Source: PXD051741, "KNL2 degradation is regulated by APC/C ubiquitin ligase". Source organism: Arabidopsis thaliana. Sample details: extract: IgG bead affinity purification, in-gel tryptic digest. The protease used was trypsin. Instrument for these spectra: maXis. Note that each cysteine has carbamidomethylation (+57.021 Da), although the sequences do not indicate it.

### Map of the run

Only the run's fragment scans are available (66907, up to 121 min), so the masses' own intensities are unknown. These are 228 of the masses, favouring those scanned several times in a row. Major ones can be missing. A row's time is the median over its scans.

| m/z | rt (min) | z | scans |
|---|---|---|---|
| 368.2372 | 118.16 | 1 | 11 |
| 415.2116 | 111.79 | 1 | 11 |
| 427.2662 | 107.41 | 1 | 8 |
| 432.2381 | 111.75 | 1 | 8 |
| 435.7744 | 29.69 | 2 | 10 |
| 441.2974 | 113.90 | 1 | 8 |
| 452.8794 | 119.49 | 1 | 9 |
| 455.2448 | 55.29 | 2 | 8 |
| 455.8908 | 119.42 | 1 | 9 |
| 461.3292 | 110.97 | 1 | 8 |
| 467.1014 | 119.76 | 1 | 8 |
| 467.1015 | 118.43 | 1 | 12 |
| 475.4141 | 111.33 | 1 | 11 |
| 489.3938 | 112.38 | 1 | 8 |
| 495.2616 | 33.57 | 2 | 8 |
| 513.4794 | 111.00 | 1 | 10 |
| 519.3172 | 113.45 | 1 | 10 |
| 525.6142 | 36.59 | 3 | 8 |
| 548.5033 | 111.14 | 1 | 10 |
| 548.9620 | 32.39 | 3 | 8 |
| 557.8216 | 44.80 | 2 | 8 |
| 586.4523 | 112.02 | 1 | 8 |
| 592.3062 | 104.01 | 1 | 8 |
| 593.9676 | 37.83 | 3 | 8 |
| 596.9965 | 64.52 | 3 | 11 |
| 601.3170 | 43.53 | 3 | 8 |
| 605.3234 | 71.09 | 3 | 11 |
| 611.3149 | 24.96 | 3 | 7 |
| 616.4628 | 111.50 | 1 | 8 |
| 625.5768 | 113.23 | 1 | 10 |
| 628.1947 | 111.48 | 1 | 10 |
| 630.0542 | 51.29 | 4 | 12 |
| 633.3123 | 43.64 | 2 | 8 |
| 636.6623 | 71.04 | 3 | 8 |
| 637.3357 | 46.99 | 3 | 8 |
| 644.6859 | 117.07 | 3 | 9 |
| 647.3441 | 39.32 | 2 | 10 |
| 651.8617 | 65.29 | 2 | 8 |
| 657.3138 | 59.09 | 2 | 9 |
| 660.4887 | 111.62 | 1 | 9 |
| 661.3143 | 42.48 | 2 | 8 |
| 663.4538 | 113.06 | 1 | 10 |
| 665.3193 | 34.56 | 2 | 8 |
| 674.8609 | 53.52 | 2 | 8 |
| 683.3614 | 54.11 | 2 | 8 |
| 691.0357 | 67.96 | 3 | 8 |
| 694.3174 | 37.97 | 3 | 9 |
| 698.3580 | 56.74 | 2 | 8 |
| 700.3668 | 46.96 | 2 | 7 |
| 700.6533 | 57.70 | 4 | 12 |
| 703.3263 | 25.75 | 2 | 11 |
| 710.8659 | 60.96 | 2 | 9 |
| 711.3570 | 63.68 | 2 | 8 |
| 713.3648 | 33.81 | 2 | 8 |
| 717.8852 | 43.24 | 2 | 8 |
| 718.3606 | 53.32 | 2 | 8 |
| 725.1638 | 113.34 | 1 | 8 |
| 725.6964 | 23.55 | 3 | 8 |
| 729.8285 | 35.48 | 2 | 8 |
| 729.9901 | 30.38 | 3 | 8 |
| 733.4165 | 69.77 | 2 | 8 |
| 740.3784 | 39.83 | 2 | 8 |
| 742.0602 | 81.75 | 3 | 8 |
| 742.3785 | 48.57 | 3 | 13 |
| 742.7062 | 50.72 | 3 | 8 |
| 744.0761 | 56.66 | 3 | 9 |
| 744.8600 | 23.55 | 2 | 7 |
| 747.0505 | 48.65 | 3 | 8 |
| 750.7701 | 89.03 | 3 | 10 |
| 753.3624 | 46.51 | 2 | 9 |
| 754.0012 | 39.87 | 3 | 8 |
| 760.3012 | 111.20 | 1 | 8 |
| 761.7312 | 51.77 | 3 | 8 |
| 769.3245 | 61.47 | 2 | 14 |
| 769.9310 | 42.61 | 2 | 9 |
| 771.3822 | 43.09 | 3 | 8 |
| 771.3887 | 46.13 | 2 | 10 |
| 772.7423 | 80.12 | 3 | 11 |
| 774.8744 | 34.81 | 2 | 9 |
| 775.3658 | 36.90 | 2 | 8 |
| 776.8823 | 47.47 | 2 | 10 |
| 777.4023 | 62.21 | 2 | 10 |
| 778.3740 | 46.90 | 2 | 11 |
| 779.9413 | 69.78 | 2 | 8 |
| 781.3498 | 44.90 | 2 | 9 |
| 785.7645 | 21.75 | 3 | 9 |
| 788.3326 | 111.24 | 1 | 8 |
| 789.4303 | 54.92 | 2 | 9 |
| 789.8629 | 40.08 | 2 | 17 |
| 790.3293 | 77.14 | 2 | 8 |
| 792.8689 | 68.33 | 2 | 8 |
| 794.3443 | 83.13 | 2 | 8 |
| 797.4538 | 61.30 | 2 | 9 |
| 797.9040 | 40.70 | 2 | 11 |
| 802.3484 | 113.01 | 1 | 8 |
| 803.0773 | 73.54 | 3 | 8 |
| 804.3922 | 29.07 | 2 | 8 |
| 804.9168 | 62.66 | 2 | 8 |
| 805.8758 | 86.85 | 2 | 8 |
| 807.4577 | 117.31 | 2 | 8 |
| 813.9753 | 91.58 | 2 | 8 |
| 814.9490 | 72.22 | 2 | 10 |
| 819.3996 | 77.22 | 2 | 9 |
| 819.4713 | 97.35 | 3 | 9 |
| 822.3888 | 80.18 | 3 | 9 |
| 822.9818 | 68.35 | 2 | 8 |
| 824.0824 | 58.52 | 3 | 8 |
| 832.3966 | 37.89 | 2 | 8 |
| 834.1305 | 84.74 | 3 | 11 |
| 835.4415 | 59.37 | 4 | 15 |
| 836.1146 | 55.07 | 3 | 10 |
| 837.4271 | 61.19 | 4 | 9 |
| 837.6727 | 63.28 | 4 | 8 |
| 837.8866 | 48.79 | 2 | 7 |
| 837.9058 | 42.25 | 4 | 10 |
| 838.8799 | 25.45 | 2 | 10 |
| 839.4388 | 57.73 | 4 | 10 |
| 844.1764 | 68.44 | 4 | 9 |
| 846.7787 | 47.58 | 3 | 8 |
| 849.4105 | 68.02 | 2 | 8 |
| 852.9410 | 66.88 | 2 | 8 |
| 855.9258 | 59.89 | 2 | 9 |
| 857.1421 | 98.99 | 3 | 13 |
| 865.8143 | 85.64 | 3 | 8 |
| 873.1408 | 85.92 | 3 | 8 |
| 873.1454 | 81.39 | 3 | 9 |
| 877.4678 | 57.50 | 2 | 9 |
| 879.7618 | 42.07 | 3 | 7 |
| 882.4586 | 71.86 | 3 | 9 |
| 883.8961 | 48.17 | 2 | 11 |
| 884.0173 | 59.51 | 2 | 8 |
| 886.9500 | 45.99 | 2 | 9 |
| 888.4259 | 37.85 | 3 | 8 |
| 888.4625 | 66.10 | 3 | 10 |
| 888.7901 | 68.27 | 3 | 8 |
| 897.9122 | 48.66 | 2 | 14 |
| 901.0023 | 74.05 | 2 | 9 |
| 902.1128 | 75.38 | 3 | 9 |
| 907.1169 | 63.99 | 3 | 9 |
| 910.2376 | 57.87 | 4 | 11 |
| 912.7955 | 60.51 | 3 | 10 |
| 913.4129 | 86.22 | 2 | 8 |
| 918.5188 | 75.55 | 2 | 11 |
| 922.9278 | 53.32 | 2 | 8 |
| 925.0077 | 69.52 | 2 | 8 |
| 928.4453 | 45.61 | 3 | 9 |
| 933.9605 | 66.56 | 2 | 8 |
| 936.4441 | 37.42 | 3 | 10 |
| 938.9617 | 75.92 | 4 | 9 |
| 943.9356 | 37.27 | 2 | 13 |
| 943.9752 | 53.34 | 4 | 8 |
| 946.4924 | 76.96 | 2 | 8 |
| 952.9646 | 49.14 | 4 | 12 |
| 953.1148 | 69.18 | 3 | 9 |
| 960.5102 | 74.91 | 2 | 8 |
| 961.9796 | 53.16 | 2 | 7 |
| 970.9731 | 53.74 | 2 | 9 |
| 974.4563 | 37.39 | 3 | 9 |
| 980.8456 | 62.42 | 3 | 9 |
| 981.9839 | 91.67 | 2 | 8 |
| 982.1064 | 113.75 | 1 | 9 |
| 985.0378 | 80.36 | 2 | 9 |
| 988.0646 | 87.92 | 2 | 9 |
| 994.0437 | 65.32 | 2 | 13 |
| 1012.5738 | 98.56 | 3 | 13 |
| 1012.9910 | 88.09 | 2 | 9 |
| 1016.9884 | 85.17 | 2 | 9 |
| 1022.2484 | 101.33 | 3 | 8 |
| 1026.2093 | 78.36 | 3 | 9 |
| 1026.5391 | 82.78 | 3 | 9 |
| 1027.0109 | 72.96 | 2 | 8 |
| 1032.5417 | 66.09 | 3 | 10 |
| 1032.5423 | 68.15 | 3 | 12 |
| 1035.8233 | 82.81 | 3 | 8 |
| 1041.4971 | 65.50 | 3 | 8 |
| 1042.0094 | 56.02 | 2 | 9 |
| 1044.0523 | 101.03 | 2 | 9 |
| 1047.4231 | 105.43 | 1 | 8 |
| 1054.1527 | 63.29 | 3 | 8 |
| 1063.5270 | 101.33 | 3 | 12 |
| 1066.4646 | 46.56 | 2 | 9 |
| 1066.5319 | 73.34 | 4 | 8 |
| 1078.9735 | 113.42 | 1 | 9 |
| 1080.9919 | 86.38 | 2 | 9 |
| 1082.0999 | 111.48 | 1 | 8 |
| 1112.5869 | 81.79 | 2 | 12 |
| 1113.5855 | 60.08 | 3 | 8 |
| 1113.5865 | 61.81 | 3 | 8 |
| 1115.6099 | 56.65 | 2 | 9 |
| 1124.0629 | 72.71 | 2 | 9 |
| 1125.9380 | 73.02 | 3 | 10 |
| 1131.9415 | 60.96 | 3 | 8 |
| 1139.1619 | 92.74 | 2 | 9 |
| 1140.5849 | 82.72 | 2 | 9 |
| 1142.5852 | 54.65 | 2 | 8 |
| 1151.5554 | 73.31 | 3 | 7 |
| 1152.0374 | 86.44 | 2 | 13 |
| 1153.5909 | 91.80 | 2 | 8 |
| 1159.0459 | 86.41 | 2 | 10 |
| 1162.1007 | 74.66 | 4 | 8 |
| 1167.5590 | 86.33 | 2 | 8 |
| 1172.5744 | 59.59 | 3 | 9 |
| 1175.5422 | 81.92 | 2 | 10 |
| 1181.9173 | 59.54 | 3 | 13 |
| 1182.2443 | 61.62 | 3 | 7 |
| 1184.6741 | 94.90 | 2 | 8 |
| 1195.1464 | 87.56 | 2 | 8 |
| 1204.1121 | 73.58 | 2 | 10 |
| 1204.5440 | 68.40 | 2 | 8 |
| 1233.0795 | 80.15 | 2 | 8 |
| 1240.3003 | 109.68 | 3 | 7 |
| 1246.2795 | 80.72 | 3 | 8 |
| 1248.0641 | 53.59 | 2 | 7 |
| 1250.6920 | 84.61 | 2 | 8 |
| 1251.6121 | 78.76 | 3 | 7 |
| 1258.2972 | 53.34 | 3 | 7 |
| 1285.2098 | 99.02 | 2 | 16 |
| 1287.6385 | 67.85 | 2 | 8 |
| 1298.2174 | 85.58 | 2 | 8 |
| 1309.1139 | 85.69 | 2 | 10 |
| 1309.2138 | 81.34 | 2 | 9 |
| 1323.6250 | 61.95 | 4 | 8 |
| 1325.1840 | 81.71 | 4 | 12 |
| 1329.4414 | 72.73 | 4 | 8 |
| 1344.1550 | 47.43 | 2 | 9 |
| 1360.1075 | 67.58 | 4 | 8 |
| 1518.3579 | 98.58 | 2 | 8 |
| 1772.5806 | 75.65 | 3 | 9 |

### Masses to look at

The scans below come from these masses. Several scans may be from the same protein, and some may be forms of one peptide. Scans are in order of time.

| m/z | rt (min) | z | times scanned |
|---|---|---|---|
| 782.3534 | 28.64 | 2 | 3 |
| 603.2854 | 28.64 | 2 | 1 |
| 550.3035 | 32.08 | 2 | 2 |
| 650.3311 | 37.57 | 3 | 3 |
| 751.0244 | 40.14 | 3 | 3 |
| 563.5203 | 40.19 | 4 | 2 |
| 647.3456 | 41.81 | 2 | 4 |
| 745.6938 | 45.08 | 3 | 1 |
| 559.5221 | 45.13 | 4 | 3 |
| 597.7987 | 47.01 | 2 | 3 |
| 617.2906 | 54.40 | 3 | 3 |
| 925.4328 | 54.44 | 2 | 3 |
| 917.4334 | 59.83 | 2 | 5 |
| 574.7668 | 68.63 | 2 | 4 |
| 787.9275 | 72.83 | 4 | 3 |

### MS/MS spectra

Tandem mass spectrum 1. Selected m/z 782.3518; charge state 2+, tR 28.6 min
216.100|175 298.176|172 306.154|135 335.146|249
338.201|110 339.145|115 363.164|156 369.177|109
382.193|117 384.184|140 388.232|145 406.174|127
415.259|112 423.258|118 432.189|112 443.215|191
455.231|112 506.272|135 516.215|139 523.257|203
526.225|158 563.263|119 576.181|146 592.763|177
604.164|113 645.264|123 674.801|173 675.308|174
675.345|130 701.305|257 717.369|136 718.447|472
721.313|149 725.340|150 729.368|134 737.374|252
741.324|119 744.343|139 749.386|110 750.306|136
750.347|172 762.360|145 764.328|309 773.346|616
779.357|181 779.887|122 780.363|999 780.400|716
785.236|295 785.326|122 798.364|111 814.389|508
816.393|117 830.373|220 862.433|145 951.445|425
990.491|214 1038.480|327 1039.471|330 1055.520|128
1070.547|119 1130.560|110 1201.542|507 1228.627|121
Proposed sequence: NTFYSHLEEHMR
Probability: 0.99
Runners-up: n/a
From: TBCC domain-containing protein 1 (AT9943_LOCUS13915, A0A7G2ESB1)
Peak annotations: 306.154 [y2], 443.215 [y3], 701.305 [y5], 814.389 [y6], 951.445 [y7], 1038.480 [y8], 1201.542 [y9], 674.801 [y10 2+], 725.340 [y11 2+], 216.100 [b2], 363.164 [b3], 526.225 [b4], 750.306 [b6], 592.763 [y9-NH3 2+], 773.346 [prec-H2O 2+], 675.308 [y10 2+ iso1]

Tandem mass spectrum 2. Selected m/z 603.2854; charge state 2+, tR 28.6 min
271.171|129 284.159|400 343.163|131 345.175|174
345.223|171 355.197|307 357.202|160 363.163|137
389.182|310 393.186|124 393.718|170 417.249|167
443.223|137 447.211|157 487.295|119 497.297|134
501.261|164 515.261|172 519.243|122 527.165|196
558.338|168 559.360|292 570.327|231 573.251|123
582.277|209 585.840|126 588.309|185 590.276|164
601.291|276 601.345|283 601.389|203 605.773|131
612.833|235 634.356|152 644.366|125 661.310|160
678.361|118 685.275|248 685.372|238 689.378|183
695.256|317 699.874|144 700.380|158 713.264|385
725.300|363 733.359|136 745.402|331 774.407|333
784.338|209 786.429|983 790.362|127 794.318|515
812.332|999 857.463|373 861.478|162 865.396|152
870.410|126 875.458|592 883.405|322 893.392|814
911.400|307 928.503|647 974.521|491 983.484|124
Proposed sequence: VVNCHDSVIY
Probability: 0.98
Runners-up: n/a
From: TBCC domain-containing protein 1 (AT9943_LOCUS13915, A0A7G2ESB1)
Peak annotations: 725.300 [b6], 812.332 [b7], 911.400 [b8], 794.318 [b7-H2O], 784.338 [a7], 883.405 [a8]

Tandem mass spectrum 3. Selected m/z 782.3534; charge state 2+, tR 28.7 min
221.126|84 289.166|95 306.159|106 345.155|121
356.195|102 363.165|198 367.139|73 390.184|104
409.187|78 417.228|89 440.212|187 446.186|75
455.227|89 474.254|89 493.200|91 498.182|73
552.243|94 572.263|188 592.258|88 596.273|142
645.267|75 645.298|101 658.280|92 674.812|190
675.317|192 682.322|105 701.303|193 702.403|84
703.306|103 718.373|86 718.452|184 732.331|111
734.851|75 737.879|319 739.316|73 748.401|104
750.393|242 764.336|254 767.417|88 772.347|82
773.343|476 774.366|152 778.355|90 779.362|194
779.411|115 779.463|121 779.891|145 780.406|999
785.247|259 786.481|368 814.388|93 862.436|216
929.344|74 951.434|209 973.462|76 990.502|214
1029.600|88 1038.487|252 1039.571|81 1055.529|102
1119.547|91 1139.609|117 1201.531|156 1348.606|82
Same precursor as scan 1 and at about the same time. Shared peaks include that scan's b3, y2, y5, y6, y7, y8, y9 and y10 2+.
Proposed sequence: NTFYSHLEEHMR
Probability: 0.99
Runners-up: n/a
From: TBCC domain-containing protein 1 (AT9943_LOCUS13915, A0A7G2ESB1)
Peak annotations: 306.159 [y2], 572.263 [y4], 701.303 [y5], 814.388 [y6], 951.434 [y7], 1038.487 [y8], 1201.531 [y9], 1348.606 [y10], 674.812 [y10 2+], 363.165 [b3], 592.258 [y9-H2O 2+], 345.155 [b3-H2O], 552.243 [b9-H2O 2+], 773.343 [prec-H2O 2+], 675.317 [y10 2+ iso1]

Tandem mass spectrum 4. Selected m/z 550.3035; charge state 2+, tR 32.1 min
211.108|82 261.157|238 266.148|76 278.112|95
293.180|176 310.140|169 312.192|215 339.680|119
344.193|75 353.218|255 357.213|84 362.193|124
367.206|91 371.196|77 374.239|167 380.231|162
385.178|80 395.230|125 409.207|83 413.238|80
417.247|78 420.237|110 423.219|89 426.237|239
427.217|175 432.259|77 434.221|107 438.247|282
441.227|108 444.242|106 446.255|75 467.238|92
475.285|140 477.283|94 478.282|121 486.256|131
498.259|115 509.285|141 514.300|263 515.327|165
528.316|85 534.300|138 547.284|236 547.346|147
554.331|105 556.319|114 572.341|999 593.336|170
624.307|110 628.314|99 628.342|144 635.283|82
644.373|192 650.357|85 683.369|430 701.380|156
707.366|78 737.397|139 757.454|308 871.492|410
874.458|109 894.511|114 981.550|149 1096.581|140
Proposed sequence: EVGLEPTINK
Probability: 0.99
Runners-up: n/a
From: TBCC domain-containing protein 1 (AT9943_LOCUS13915, A0A7G2ESB1)
Peak annotations: 261.157 [y2], 374.239 [y3], 475.285 [y4], 572.341 [y5], 701.380 [y6], 871.492 [y8], 357.213 [y3-NH3], 554.331 [y5-H2O], 683.369 [y6-H2O], 211.108 [b2-H2O], 312.192 [int PTI], 426.237 [int PTIN]
Probable co-eluting peptide: FTILDAPGHK (2+, m/z 549.80): 438.247 [y4], 509.285 [y5], 624.307 [y6], 737.397 [y7]

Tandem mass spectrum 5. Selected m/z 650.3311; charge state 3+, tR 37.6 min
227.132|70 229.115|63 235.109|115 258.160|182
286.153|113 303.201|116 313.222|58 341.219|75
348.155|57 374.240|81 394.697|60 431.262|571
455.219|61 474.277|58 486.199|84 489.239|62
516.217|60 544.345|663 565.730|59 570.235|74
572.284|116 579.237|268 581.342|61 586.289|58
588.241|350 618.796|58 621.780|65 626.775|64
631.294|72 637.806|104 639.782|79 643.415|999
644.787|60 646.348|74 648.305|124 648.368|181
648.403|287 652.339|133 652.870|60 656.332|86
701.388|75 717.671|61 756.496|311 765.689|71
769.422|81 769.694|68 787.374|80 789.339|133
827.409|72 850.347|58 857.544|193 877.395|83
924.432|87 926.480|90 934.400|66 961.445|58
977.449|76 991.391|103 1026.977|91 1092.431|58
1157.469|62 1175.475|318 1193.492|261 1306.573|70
Proposed sequence: YATVHGCSDTTIVLGAVGK
Probability: 0.99
Runners-up: n/a
From: TBCC domain-containing protein 1 (AT9943_LOCUS13915, A0A7G2ESB1)
Peak annotations: 303.201 [y3], 374.240 [y4], 431.262 [y5], 544.345 [y6], 643.415 [y7], 756.496 [y8], 857.544 [y9], 235.109 [b2], 572.284 [b5], 789.339 [b7], 991.391 [b9], 1092.431 [b10], 1193.492 [b11], 1306.573 [b12], 652.339 [y13-NH3 2+], 1175.475 [b11-H2O], 588.241 [b11-H2O 2+], 644.787 [b12-H2O 2+], 341.219 [int VLGA]

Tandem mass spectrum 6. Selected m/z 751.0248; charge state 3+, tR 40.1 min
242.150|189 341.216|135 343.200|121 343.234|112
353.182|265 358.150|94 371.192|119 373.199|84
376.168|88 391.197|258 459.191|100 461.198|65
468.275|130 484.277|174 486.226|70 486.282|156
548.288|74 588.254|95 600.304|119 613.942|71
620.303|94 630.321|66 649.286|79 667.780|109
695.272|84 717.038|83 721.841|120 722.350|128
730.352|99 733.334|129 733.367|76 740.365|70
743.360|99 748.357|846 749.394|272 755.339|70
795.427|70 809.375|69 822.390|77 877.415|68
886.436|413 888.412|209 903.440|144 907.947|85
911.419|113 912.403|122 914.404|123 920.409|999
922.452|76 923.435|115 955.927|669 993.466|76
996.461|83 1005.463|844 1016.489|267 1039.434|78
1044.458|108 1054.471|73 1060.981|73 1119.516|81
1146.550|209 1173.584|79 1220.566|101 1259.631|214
Proposed sequence: LQVAPYNTFYSHLEEHM(ox)R
Probability: 0.90
Runners-up: n/a
From: TBCC domain-containing protein 1 (AT9943_LOCUS13915, A0A7G2ESB1)
Peak annotations: 588.254 [y4], 1054.471 [y8], 733.334 [y11 2+], 920.409 [y14 2+], 955.927 [y15 2+], 1005.463 [y16 2+], 242.150 [b2], 341.216 [b3], 903.440 [y7-CH4SO], 996.461 [y16-H2O 2+], 1060.981 [y17-NH3 2+], 888.412 [b15-NH3 2+]

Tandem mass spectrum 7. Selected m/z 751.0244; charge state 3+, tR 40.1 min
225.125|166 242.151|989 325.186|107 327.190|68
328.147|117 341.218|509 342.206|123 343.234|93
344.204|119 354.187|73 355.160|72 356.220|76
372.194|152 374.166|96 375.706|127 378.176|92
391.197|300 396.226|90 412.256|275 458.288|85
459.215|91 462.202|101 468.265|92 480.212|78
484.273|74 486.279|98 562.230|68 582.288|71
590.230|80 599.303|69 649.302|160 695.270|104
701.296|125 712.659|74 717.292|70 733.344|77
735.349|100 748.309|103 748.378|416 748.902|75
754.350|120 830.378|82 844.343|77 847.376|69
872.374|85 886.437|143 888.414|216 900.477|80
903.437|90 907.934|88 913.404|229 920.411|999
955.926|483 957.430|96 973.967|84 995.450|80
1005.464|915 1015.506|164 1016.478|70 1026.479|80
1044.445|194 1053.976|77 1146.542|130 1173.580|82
Same precursor as scan 6 and at about the same time. The peaks in common include that scan's b2, b3, y11 2+, y14 2+, y15 2+ and y16 2+.
Proposed sequence: LQVAPYNTFYSHLEEHM(ox)R
Probability: 0.90
Runners-up: n/a
From: TBCC domain-containing protein 1 (AT9943_LOCUS13915, A0A7G2ESB1)
Peak annotations: 459.215 [y3], 717.292 [y5], 830.378 [y6], 733.344 [y11 2+], 920.411 [y14 2+], 955.926 [y15 2+], 1005.464 [y16 2+], 242.151 [b2], 341.218 [b3], 412.256 [b4], 225.125 [b2-NH3], 888.414 [b15-NH3 2+], 396.226 [int QVAP]

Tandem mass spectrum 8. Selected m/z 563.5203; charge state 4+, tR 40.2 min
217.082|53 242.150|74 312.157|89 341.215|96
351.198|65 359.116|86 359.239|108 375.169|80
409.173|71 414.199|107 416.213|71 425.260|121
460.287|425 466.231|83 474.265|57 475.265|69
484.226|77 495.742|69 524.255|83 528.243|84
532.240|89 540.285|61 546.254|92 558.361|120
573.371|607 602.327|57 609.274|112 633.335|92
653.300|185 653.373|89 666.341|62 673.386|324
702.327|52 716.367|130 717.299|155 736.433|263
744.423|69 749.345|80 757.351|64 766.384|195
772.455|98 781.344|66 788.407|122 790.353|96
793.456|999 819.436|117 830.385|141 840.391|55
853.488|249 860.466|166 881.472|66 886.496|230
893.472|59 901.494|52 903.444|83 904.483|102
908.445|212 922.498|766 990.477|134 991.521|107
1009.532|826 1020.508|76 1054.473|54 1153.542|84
The same neutral mass as scan 6, in a different charge state and at about the same time. Shared peaks include that scan's b2, b3 and y8.
Proposed sequence: LQVAPYNTFYSHLEEHM(ox)R
Probability: 0.90
Runners-up: n/a
From: TBCC domain-containing protein 1 (AT9943_LOCUS13915, A0A7G2ESB1)
Peak annotations: 717.299 [y5], 830.385 [y6], 484.226 [y7 2+], 1054.473 [y8], 609.274 [y9 2+], 790.353 [y12 2+], 242.150 [b2], 341.215 [b3], 524.255 [y4-CH4SO], 653.300 [y5-CH4SO], 766.384 [y6-CH4SO], 903.444 [y7-CH4SO], 990.477 [y8-CH4SO], 1153.542 [y9-CH4SO], 781.344 [y12-H2O 2+]

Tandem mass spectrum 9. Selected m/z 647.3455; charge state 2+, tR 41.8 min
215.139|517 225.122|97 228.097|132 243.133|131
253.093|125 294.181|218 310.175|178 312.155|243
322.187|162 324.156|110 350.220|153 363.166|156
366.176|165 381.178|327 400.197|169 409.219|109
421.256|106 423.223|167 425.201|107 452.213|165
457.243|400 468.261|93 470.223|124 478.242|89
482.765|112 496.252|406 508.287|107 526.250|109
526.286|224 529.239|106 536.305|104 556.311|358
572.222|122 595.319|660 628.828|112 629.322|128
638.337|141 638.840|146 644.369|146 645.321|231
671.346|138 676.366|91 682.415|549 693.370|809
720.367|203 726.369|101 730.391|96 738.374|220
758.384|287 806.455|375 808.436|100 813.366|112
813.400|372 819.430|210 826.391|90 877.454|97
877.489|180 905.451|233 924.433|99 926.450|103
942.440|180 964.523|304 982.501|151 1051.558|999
Proposed sequence: ELSSALHVYFK
Probability: 0.99
Runners-up: n/a
From: TBCC domain-containing protein 1 (AT9943_LOCUS13915, A0A7G2ESB1)
Peak annotations: 294.181 [y2], 457.243 [y3], 556.311 [y4], 693.370 [y5], 806.455 [y6], 877.489 [y7], 964.523 [y8], 482.765 [y8 2+], 1051.558 [y9], 526.286 [y9 2+], 243.133 [b2], 738.374 [b7], 225.122 [b2-H2O], 312.155 [b3-H2O], 470.223 [b5-H2O], 720.367 [b7-H2O], 819.430 [b8-H2O], 982.501 [b9-H2O], 215.139 [a2], 638.337 [prec-H2O 2+], 322.187 [int ALH], 350.220 [int LHV], 400.197 [int HVY], 409.219 [int SALH], 421.256 [int ALHV], 638.840 [prec-H2O 2+ iso1]

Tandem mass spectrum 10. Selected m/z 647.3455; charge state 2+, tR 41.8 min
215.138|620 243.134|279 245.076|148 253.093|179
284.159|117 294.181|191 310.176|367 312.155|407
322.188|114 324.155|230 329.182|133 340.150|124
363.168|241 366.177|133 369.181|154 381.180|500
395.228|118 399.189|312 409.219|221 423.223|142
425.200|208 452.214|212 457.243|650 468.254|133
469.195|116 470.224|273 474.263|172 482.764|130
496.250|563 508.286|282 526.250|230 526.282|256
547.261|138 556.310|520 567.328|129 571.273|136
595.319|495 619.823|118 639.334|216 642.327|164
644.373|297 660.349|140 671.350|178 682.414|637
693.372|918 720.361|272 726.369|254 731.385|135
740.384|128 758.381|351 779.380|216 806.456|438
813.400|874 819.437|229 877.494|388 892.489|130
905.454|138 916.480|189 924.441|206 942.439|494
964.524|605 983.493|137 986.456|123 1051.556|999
Same precursor as scan 9 and at about the same time. Recurring here: that scan's y4, y5, y6, y7, y8, y8 2+, y9 and y9 2+.
Proposed sequence: ELSSALHVYFK
Probability: 0.99
Runners-up: n/a
From: TBCC domain-containing protein 1 (AT9943_LOCUS13915, A0A7G2ESB1)
Peak annotations: 294.181 [y2], 457.243 [y3], 556.310 [y4], 693.372 [y5], 806.456 [y6], 877.494 [y7], 964.524 [y8], 482.764 [y8 2+], 1051.556 [y9], 526.282 [y9 2+], 243.134 [b2], 312.155 [b3-H2O], 399.189 [b4-H2O], 470.224 [b5-H2O], 720.361 [b7-H2O], 819.437 [b8-H2O], 215.138 [a2], 322.188 [int ALH], 409.219 [int SALH]

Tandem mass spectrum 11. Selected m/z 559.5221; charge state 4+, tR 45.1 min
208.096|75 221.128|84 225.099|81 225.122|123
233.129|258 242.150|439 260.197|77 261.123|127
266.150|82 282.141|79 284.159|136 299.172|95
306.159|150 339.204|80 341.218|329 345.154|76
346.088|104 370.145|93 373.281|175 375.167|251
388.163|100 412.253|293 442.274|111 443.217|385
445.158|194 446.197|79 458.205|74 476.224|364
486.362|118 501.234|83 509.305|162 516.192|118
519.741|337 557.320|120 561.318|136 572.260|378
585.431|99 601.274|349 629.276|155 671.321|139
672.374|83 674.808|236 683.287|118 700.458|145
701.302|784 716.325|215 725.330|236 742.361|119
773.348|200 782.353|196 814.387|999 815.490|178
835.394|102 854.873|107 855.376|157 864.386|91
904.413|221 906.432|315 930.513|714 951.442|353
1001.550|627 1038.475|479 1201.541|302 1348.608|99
Compared with scan 7, this peptide measures about 15.99 Da lighter. The peaks in common include scan 7's b2, b3 and b4. Shifted by that mass: that scan's y3 to 443.217, y5 to 701.302, y6 to 814.387.
Proposed sequence: LQVAPYNTFYSHLEEHMR
Probability: 0.99
Runners-up: n/a
From: TBCC domain-containing protein 1 (AT9943_LOCUS13915, A0A7G2ESB1)
Peak annotations: 306.159 [y2], 443.217 [y3], 572.260 [y4], 701.302 [y5], 814.387 [y6], 951.442 [y7], 476.224 [y7 2+], 1038.475 [y8], 519.741 [y8 2+], 1201.541 [y9], 601.274 [y9 2+], 1348.608 [y10], 674.808 [y10 2+], 725.330 [y11 2+], 782.353 [y12 2+], 242.150 [b2], 341.218 [b3], 412.253 [b4], 509.305 [b5], 672.374 [b6], 683.287 [y5-H2O], 716.325 [y11-H2O 2+], 773.348 [y12-H2O 2+], 854.873 [y13-H2O 2+], 855.376 [y13-NH3 2+], 225.122 [b2-NH3], 225.099 [int SH], 233.129 [int PY-CO], 261.123 [int PY], 299.172 [int QVA], 375.167 [int PYN], 388.163 [int YSH]

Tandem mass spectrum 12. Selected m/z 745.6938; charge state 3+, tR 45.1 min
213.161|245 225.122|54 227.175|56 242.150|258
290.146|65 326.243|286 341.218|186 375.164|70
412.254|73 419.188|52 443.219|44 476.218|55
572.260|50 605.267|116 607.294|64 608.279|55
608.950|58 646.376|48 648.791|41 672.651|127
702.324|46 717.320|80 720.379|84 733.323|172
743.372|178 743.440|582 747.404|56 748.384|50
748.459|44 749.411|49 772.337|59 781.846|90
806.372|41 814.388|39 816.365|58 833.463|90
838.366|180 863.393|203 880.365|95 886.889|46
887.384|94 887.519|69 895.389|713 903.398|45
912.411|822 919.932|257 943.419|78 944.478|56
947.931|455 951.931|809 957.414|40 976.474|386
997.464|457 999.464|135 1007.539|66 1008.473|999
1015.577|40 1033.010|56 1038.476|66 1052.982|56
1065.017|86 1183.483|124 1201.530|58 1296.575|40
The same neutral mass as scan 11, in a different charge state and at about the same time. Shared peaks include scan 11's b2, b3, b4, y3, y4, y6, y8 and y9.
Proposed sequence: LQVAPYNTFYSHLEEHMR
Probability: 0.99
Runners-up: n/a
From: TBCC domain-containing protein 1 (AT9943_LOCUS13915, A0A7G2ESB1)
Peak annotations: 443.219 [y3], 572.260 [y4], 814.388 [y6], 1038.476 [y8], 1201.530 [y9], 912.411 [y14 2+], 947.931 [y15 2+], 997.464 [y16 2+], 242.150 [b2], 341.218 [b3], 412.254 [b4], 903.398 [y14-H2O 2+], 1052.982 [y17-NH3 2+], 225.122 [b2-NH3], 375.164 [int PYN]

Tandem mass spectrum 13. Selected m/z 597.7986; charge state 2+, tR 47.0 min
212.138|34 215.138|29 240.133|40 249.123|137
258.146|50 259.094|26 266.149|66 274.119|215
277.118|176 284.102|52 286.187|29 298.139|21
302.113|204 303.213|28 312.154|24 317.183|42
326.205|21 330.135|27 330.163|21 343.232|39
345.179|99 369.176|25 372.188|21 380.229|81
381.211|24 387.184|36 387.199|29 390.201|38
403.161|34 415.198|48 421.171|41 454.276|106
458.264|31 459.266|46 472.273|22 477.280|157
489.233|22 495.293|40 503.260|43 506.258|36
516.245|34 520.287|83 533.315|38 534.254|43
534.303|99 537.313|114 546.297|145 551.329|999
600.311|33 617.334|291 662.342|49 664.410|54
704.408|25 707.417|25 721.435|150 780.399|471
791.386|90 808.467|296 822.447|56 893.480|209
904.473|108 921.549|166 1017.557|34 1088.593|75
Proposed sequence: DWLYASGNIR
Probability: 0.99
Runners-up: n/a
From: TBCC domain-containing protein 1 (AT9943_LOCUS13915, A0A7G2ESB1)
Peak annotations: 459.266 [y4], 546.297 [y5], 617.334 [y6], 780.399 [y7], 893.480 [y8], 302.113 [b2], 415.198 [b3], 600.311 [y6-NH3], 284.102 [b2-H2O], 274.119 [a2], 387.199 [a3], 372.188 [int SGNI]

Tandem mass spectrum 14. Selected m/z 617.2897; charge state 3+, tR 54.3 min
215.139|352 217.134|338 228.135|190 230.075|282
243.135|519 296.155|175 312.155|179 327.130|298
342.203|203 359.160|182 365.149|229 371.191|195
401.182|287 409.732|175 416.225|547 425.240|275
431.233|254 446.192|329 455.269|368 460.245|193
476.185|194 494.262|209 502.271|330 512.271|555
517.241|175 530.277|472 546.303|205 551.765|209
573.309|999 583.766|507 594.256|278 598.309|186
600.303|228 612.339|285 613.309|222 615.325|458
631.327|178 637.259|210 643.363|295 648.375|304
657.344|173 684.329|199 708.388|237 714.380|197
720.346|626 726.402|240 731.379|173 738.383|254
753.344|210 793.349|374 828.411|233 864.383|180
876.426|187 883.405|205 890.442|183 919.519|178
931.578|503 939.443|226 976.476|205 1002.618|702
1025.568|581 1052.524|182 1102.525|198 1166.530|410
Proposed sequence: DNPFPLPDAYM(ox)AAQQR
Probability: 0.99
Runners-up: n/a
From: TBCC domain-containing protein 1 (AT9943_LOCUS13915, A0A7G2ESB1)
Peak annotations: 431.233 [y3], 502.271 [y4], 573.309 [y5], 720.346 [y6], 883.405 [y7], 1166.530 [y10], 583.766 [y10 2+], 230.075 [b2], 327.130 [b3], 684.329 [b6], 890.442 [y8-CH4SO], 1102.525 [y10-CH4SO], 551.765 [y10-CH4SO 2+], 494.262 [int PLPDA]

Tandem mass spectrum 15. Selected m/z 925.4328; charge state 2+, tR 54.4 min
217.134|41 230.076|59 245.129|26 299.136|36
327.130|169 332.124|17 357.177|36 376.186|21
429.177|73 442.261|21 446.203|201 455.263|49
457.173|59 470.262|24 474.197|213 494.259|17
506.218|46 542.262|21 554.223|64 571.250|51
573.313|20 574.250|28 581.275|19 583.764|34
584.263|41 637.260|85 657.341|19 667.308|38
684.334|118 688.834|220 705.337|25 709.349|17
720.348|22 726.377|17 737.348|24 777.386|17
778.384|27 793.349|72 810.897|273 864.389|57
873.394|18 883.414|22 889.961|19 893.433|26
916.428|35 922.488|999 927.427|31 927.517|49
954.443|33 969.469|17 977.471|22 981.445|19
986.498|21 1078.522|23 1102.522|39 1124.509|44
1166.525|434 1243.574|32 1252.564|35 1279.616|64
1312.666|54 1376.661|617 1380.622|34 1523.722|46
The same neutral mass as scan 14, at another charge and at about the same time. Recurring here: scan 14's b2, b3, b6, y5, y6, y7, y10 and y10 2+.
Proposed sequence: DNPFPLPDAYM(ox)AAQQR
Probability: 0.99
Runners-up: n/a
From: TBCC domain-containing protein 1 (AT9943_LOCUS13915, A0A7G2ESB1)
Peak annotations: 573.313 [y5], 720.348 [y6], 883.414 [y7], 954.443 [y8], 1166.525 [y10], 583.764 [y10 2+], 1279.616 [y11], 1376.661 [y12], 688.834 [y12 2+], 1523.722 [y13], 810.897 [y14 2+], 230.076 [b2], 327.130 [b3], 474.197 [b4], 571.250 [b5], 684.334 [b6], 1102.522 [y10-CH4SO], 1312.666 [y12-CH4SO], 457.173 [b4-NH3], 554.223 [b5-NH3], 667.308 [b6-NH3], 299.136 [a3], 446.203 [a4], 893.433 [prec-CH4SO 2+], 916.428 [prec-H2O 2+], 217.134 [int PF-CO], 245.129 [int PF], 455.263 [int PFPL], 494.259 [int PLPDA], 584.263 [y10 2+ iso1]

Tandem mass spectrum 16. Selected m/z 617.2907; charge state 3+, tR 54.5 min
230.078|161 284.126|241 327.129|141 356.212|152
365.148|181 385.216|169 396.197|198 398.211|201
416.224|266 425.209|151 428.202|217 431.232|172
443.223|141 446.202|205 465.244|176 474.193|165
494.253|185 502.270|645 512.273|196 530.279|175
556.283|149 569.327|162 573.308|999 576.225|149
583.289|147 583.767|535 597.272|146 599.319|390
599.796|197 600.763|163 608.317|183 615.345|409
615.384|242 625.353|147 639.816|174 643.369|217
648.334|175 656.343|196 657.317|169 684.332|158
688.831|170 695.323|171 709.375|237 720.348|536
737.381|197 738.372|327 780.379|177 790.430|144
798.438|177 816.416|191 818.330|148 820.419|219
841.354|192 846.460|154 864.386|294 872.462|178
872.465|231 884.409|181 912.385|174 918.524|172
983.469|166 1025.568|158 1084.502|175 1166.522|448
Same neutral mass as scan 15, at another charge and at about the same time. Recurring here: that scan's b3, b4, b6, y5, y6, y10, y10 2+ and y12 2+.
Proposed sequence: DNPFPLPDAYM(ox)AAQQR
Probability: 0.99
Runners-up: n/a
From: TBCC domain-containing protein 1 (AT9943_LOCUS13915, A0A7G2ESB1)
Peak annotations: 431.232 [y3], 502.270 [y4], 573.308 [y5], 720.348 [y6], 1166.522 [y10], 583.767 [y10 2+], 688.831 [y12 2+], 230.078 [b2], 327.129 [b3], 474.193 [b4], 684.332 [b6], 556.283 [y5-NH3], 446.202 [a4], 656.343 [a6]

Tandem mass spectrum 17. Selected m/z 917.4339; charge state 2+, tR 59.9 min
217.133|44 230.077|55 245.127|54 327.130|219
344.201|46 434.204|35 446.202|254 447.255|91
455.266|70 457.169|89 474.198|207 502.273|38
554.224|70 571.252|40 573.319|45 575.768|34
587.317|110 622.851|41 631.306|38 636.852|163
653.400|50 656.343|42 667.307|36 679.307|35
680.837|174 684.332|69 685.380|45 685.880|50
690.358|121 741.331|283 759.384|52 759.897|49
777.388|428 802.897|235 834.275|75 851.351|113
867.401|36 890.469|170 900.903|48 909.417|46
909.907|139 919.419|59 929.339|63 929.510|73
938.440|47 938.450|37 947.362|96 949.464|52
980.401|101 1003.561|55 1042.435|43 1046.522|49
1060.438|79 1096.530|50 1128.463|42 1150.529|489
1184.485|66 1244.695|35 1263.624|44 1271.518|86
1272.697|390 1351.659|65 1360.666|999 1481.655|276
Compared with scan 14, the neutral mass is about 15.99 Da lighter. The peaks in common include that scan's b2, b3, b6 and y4. Moved by the same mass, divided by the ion's charge: scan 14's y10 to 1150.529, y10 2+ to 575.768.
Proposed sequence: DNPFPLPDAYMAAQQR
Probability: 0.99
Runners-up: n/a
From: TBCC domain-containing protein 1 (AT9943_LOCUS13915, A0A7G2ESB1)
Peak annotations: 502.273 [y4], 938.450 [y8], 1150.529 [y10], 575.768 [y10 2+], 1263.624 [y11], 1360.666 [y12], 680.837 [y12 2+], 802.897 [y14 2+], 230.077 [b2], 327.130 [b3], 474.198 [b4], 571.252 [b5], 684.332 [b6], 457.169 [b4-NH3], 554.224 [b5-NH3], 667.307 [b6-NH3], 446.202 [a4], 656.343 [a6], 455.266 [int PFPL]

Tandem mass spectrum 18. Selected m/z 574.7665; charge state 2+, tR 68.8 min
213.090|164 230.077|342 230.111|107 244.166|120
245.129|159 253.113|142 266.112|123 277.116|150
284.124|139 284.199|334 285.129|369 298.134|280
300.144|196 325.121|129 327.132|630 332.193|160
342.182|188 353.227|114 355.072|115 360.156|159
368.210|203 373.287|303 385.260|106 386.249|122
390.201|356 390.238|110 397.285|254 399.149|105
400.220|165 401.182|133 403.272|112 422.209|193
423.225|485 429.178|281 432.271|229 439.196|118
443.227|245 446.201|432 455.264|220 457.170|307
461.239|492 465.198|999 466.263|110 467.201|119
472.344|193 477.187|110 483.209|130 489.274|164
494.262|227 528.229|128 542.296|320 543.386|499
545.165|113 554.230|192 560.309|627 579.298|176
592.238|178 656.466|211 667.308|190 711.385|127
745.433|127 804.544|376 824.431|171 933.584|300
Proposed sequence: DNPFPLPDAY
Probability: 0.40
Runners-up: none of these, probability 0.60
From: TBCC domain-containing protein 1 (AT9943_LOCUS13915, A0A7G2ESB1), if the peptide is right
Peak annotations: 465.198 [y4], 230.077 [b2], 327.132 [b3], 457.170 [b4-NH3], 554.230 [b5-NH3], 667.308 [b6-NH3]

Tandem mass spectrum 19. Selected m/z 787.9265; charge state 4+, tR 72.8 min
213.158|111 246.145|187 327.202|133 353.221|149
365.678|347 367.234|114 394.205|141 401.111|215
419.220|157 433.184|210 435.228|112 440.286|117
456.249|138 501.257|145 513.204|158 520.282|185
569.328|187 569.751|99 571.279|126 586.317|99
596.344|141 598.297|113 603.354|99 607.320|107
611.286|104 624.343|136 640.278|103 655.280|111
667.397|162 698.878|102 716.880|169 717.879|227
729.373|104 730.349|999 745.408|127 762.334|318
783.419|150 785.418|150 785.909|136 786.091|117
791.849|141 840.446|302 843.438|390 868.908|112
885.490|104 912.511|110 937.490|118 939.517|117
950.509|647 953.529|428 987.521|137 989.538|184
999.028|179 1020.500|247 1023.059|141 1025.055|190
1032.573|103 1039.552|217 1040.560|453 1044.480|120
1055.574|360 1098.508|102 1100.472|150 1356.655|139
Proposed sequence: no confident match

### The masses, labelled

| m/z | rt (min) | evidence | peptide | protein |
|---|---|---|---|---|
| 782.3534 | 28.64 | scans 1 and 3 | NTFYSHLEEHMR | TBCC domain-containing protein 1 (A0A7G2ESB1) |
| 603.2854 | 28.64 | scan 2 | VVNCHDSVIY | TBCC domain-containing protein 1 (A0A7G2ESB1) |
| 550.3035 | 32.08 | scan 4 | EVGLEPTINK | TBCC domain-containing protein 1 (A0A7G2ESB1) |
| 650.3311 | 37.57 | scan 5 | YATVHGCSDTTIVLGAVGK | TBCC domain-containing protein 1 (A0A7G2ESB1) |
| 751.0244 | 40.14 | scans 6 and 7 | LQVAPYNTFYSHLEEHM(ox)R | TBCC domain-containing protein 1 (A0A7G2ESB1) |
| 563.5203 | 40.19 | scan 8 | LQVAPYNTFYSHLEEHM(ox)R | TBCC domain-containing protein 1 (A0A7G2ESB1) |
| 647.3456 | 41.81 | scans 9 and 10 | ELSSALHVYFK | TBCC domain-containing protein 1 (A0A7G2ESB1) |
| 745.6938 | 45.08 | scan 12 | LQVAPYNTFYSHLEEHMR | TBCC domain-containing protein 1 (A0A7G2ESB1) |
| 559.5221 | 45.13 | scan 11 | LQVAPYNTFYSHLEEHMR | TBCC domain-containing protein 1 (A0A7G2ESB1) |
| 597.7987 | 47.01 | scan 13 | DWLYASGNIR | TBCC domain-containing protein 1 (A0A7G2ESB1) |
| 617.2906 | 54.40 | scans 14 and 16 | DNPFPLPDAYM(ox)AAQQR | TBCC domain-containing protein 1 (A0A7G2ESB1) |
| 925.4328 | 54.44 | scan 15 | DNPFPLPDAYM(ox)AAQQR | TBCC domain-containing protein 1 (A0A7G2ESB1) |
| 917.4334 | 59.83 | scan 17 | DNPFPLPDAYMAAQQR | TBCC domain-containing protein 1 (A0A7G2ESB1) |
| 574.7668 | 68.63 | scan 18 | DNPFPLPDAY (only a guess) | TBCC domain-containing protein 1 (A0A7G2ESB1), if the peptide is right |
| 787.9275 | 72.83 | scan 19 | unknown | - |

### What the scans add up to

- Scans 1, 2, 3, 4, 5, 6, 7, 8, 9, 10, 11, 12, 13, 14, 15, 16 and 17: 8 peptides of TBCC domain-containing protein 1 (AT9943_LOCUS13915, A0A7G2ESB1). These scans cover residues 342-351, 358-376, 422-449, 506-521 and 545-565 of its 844 residues. Scan 18 may belong here too.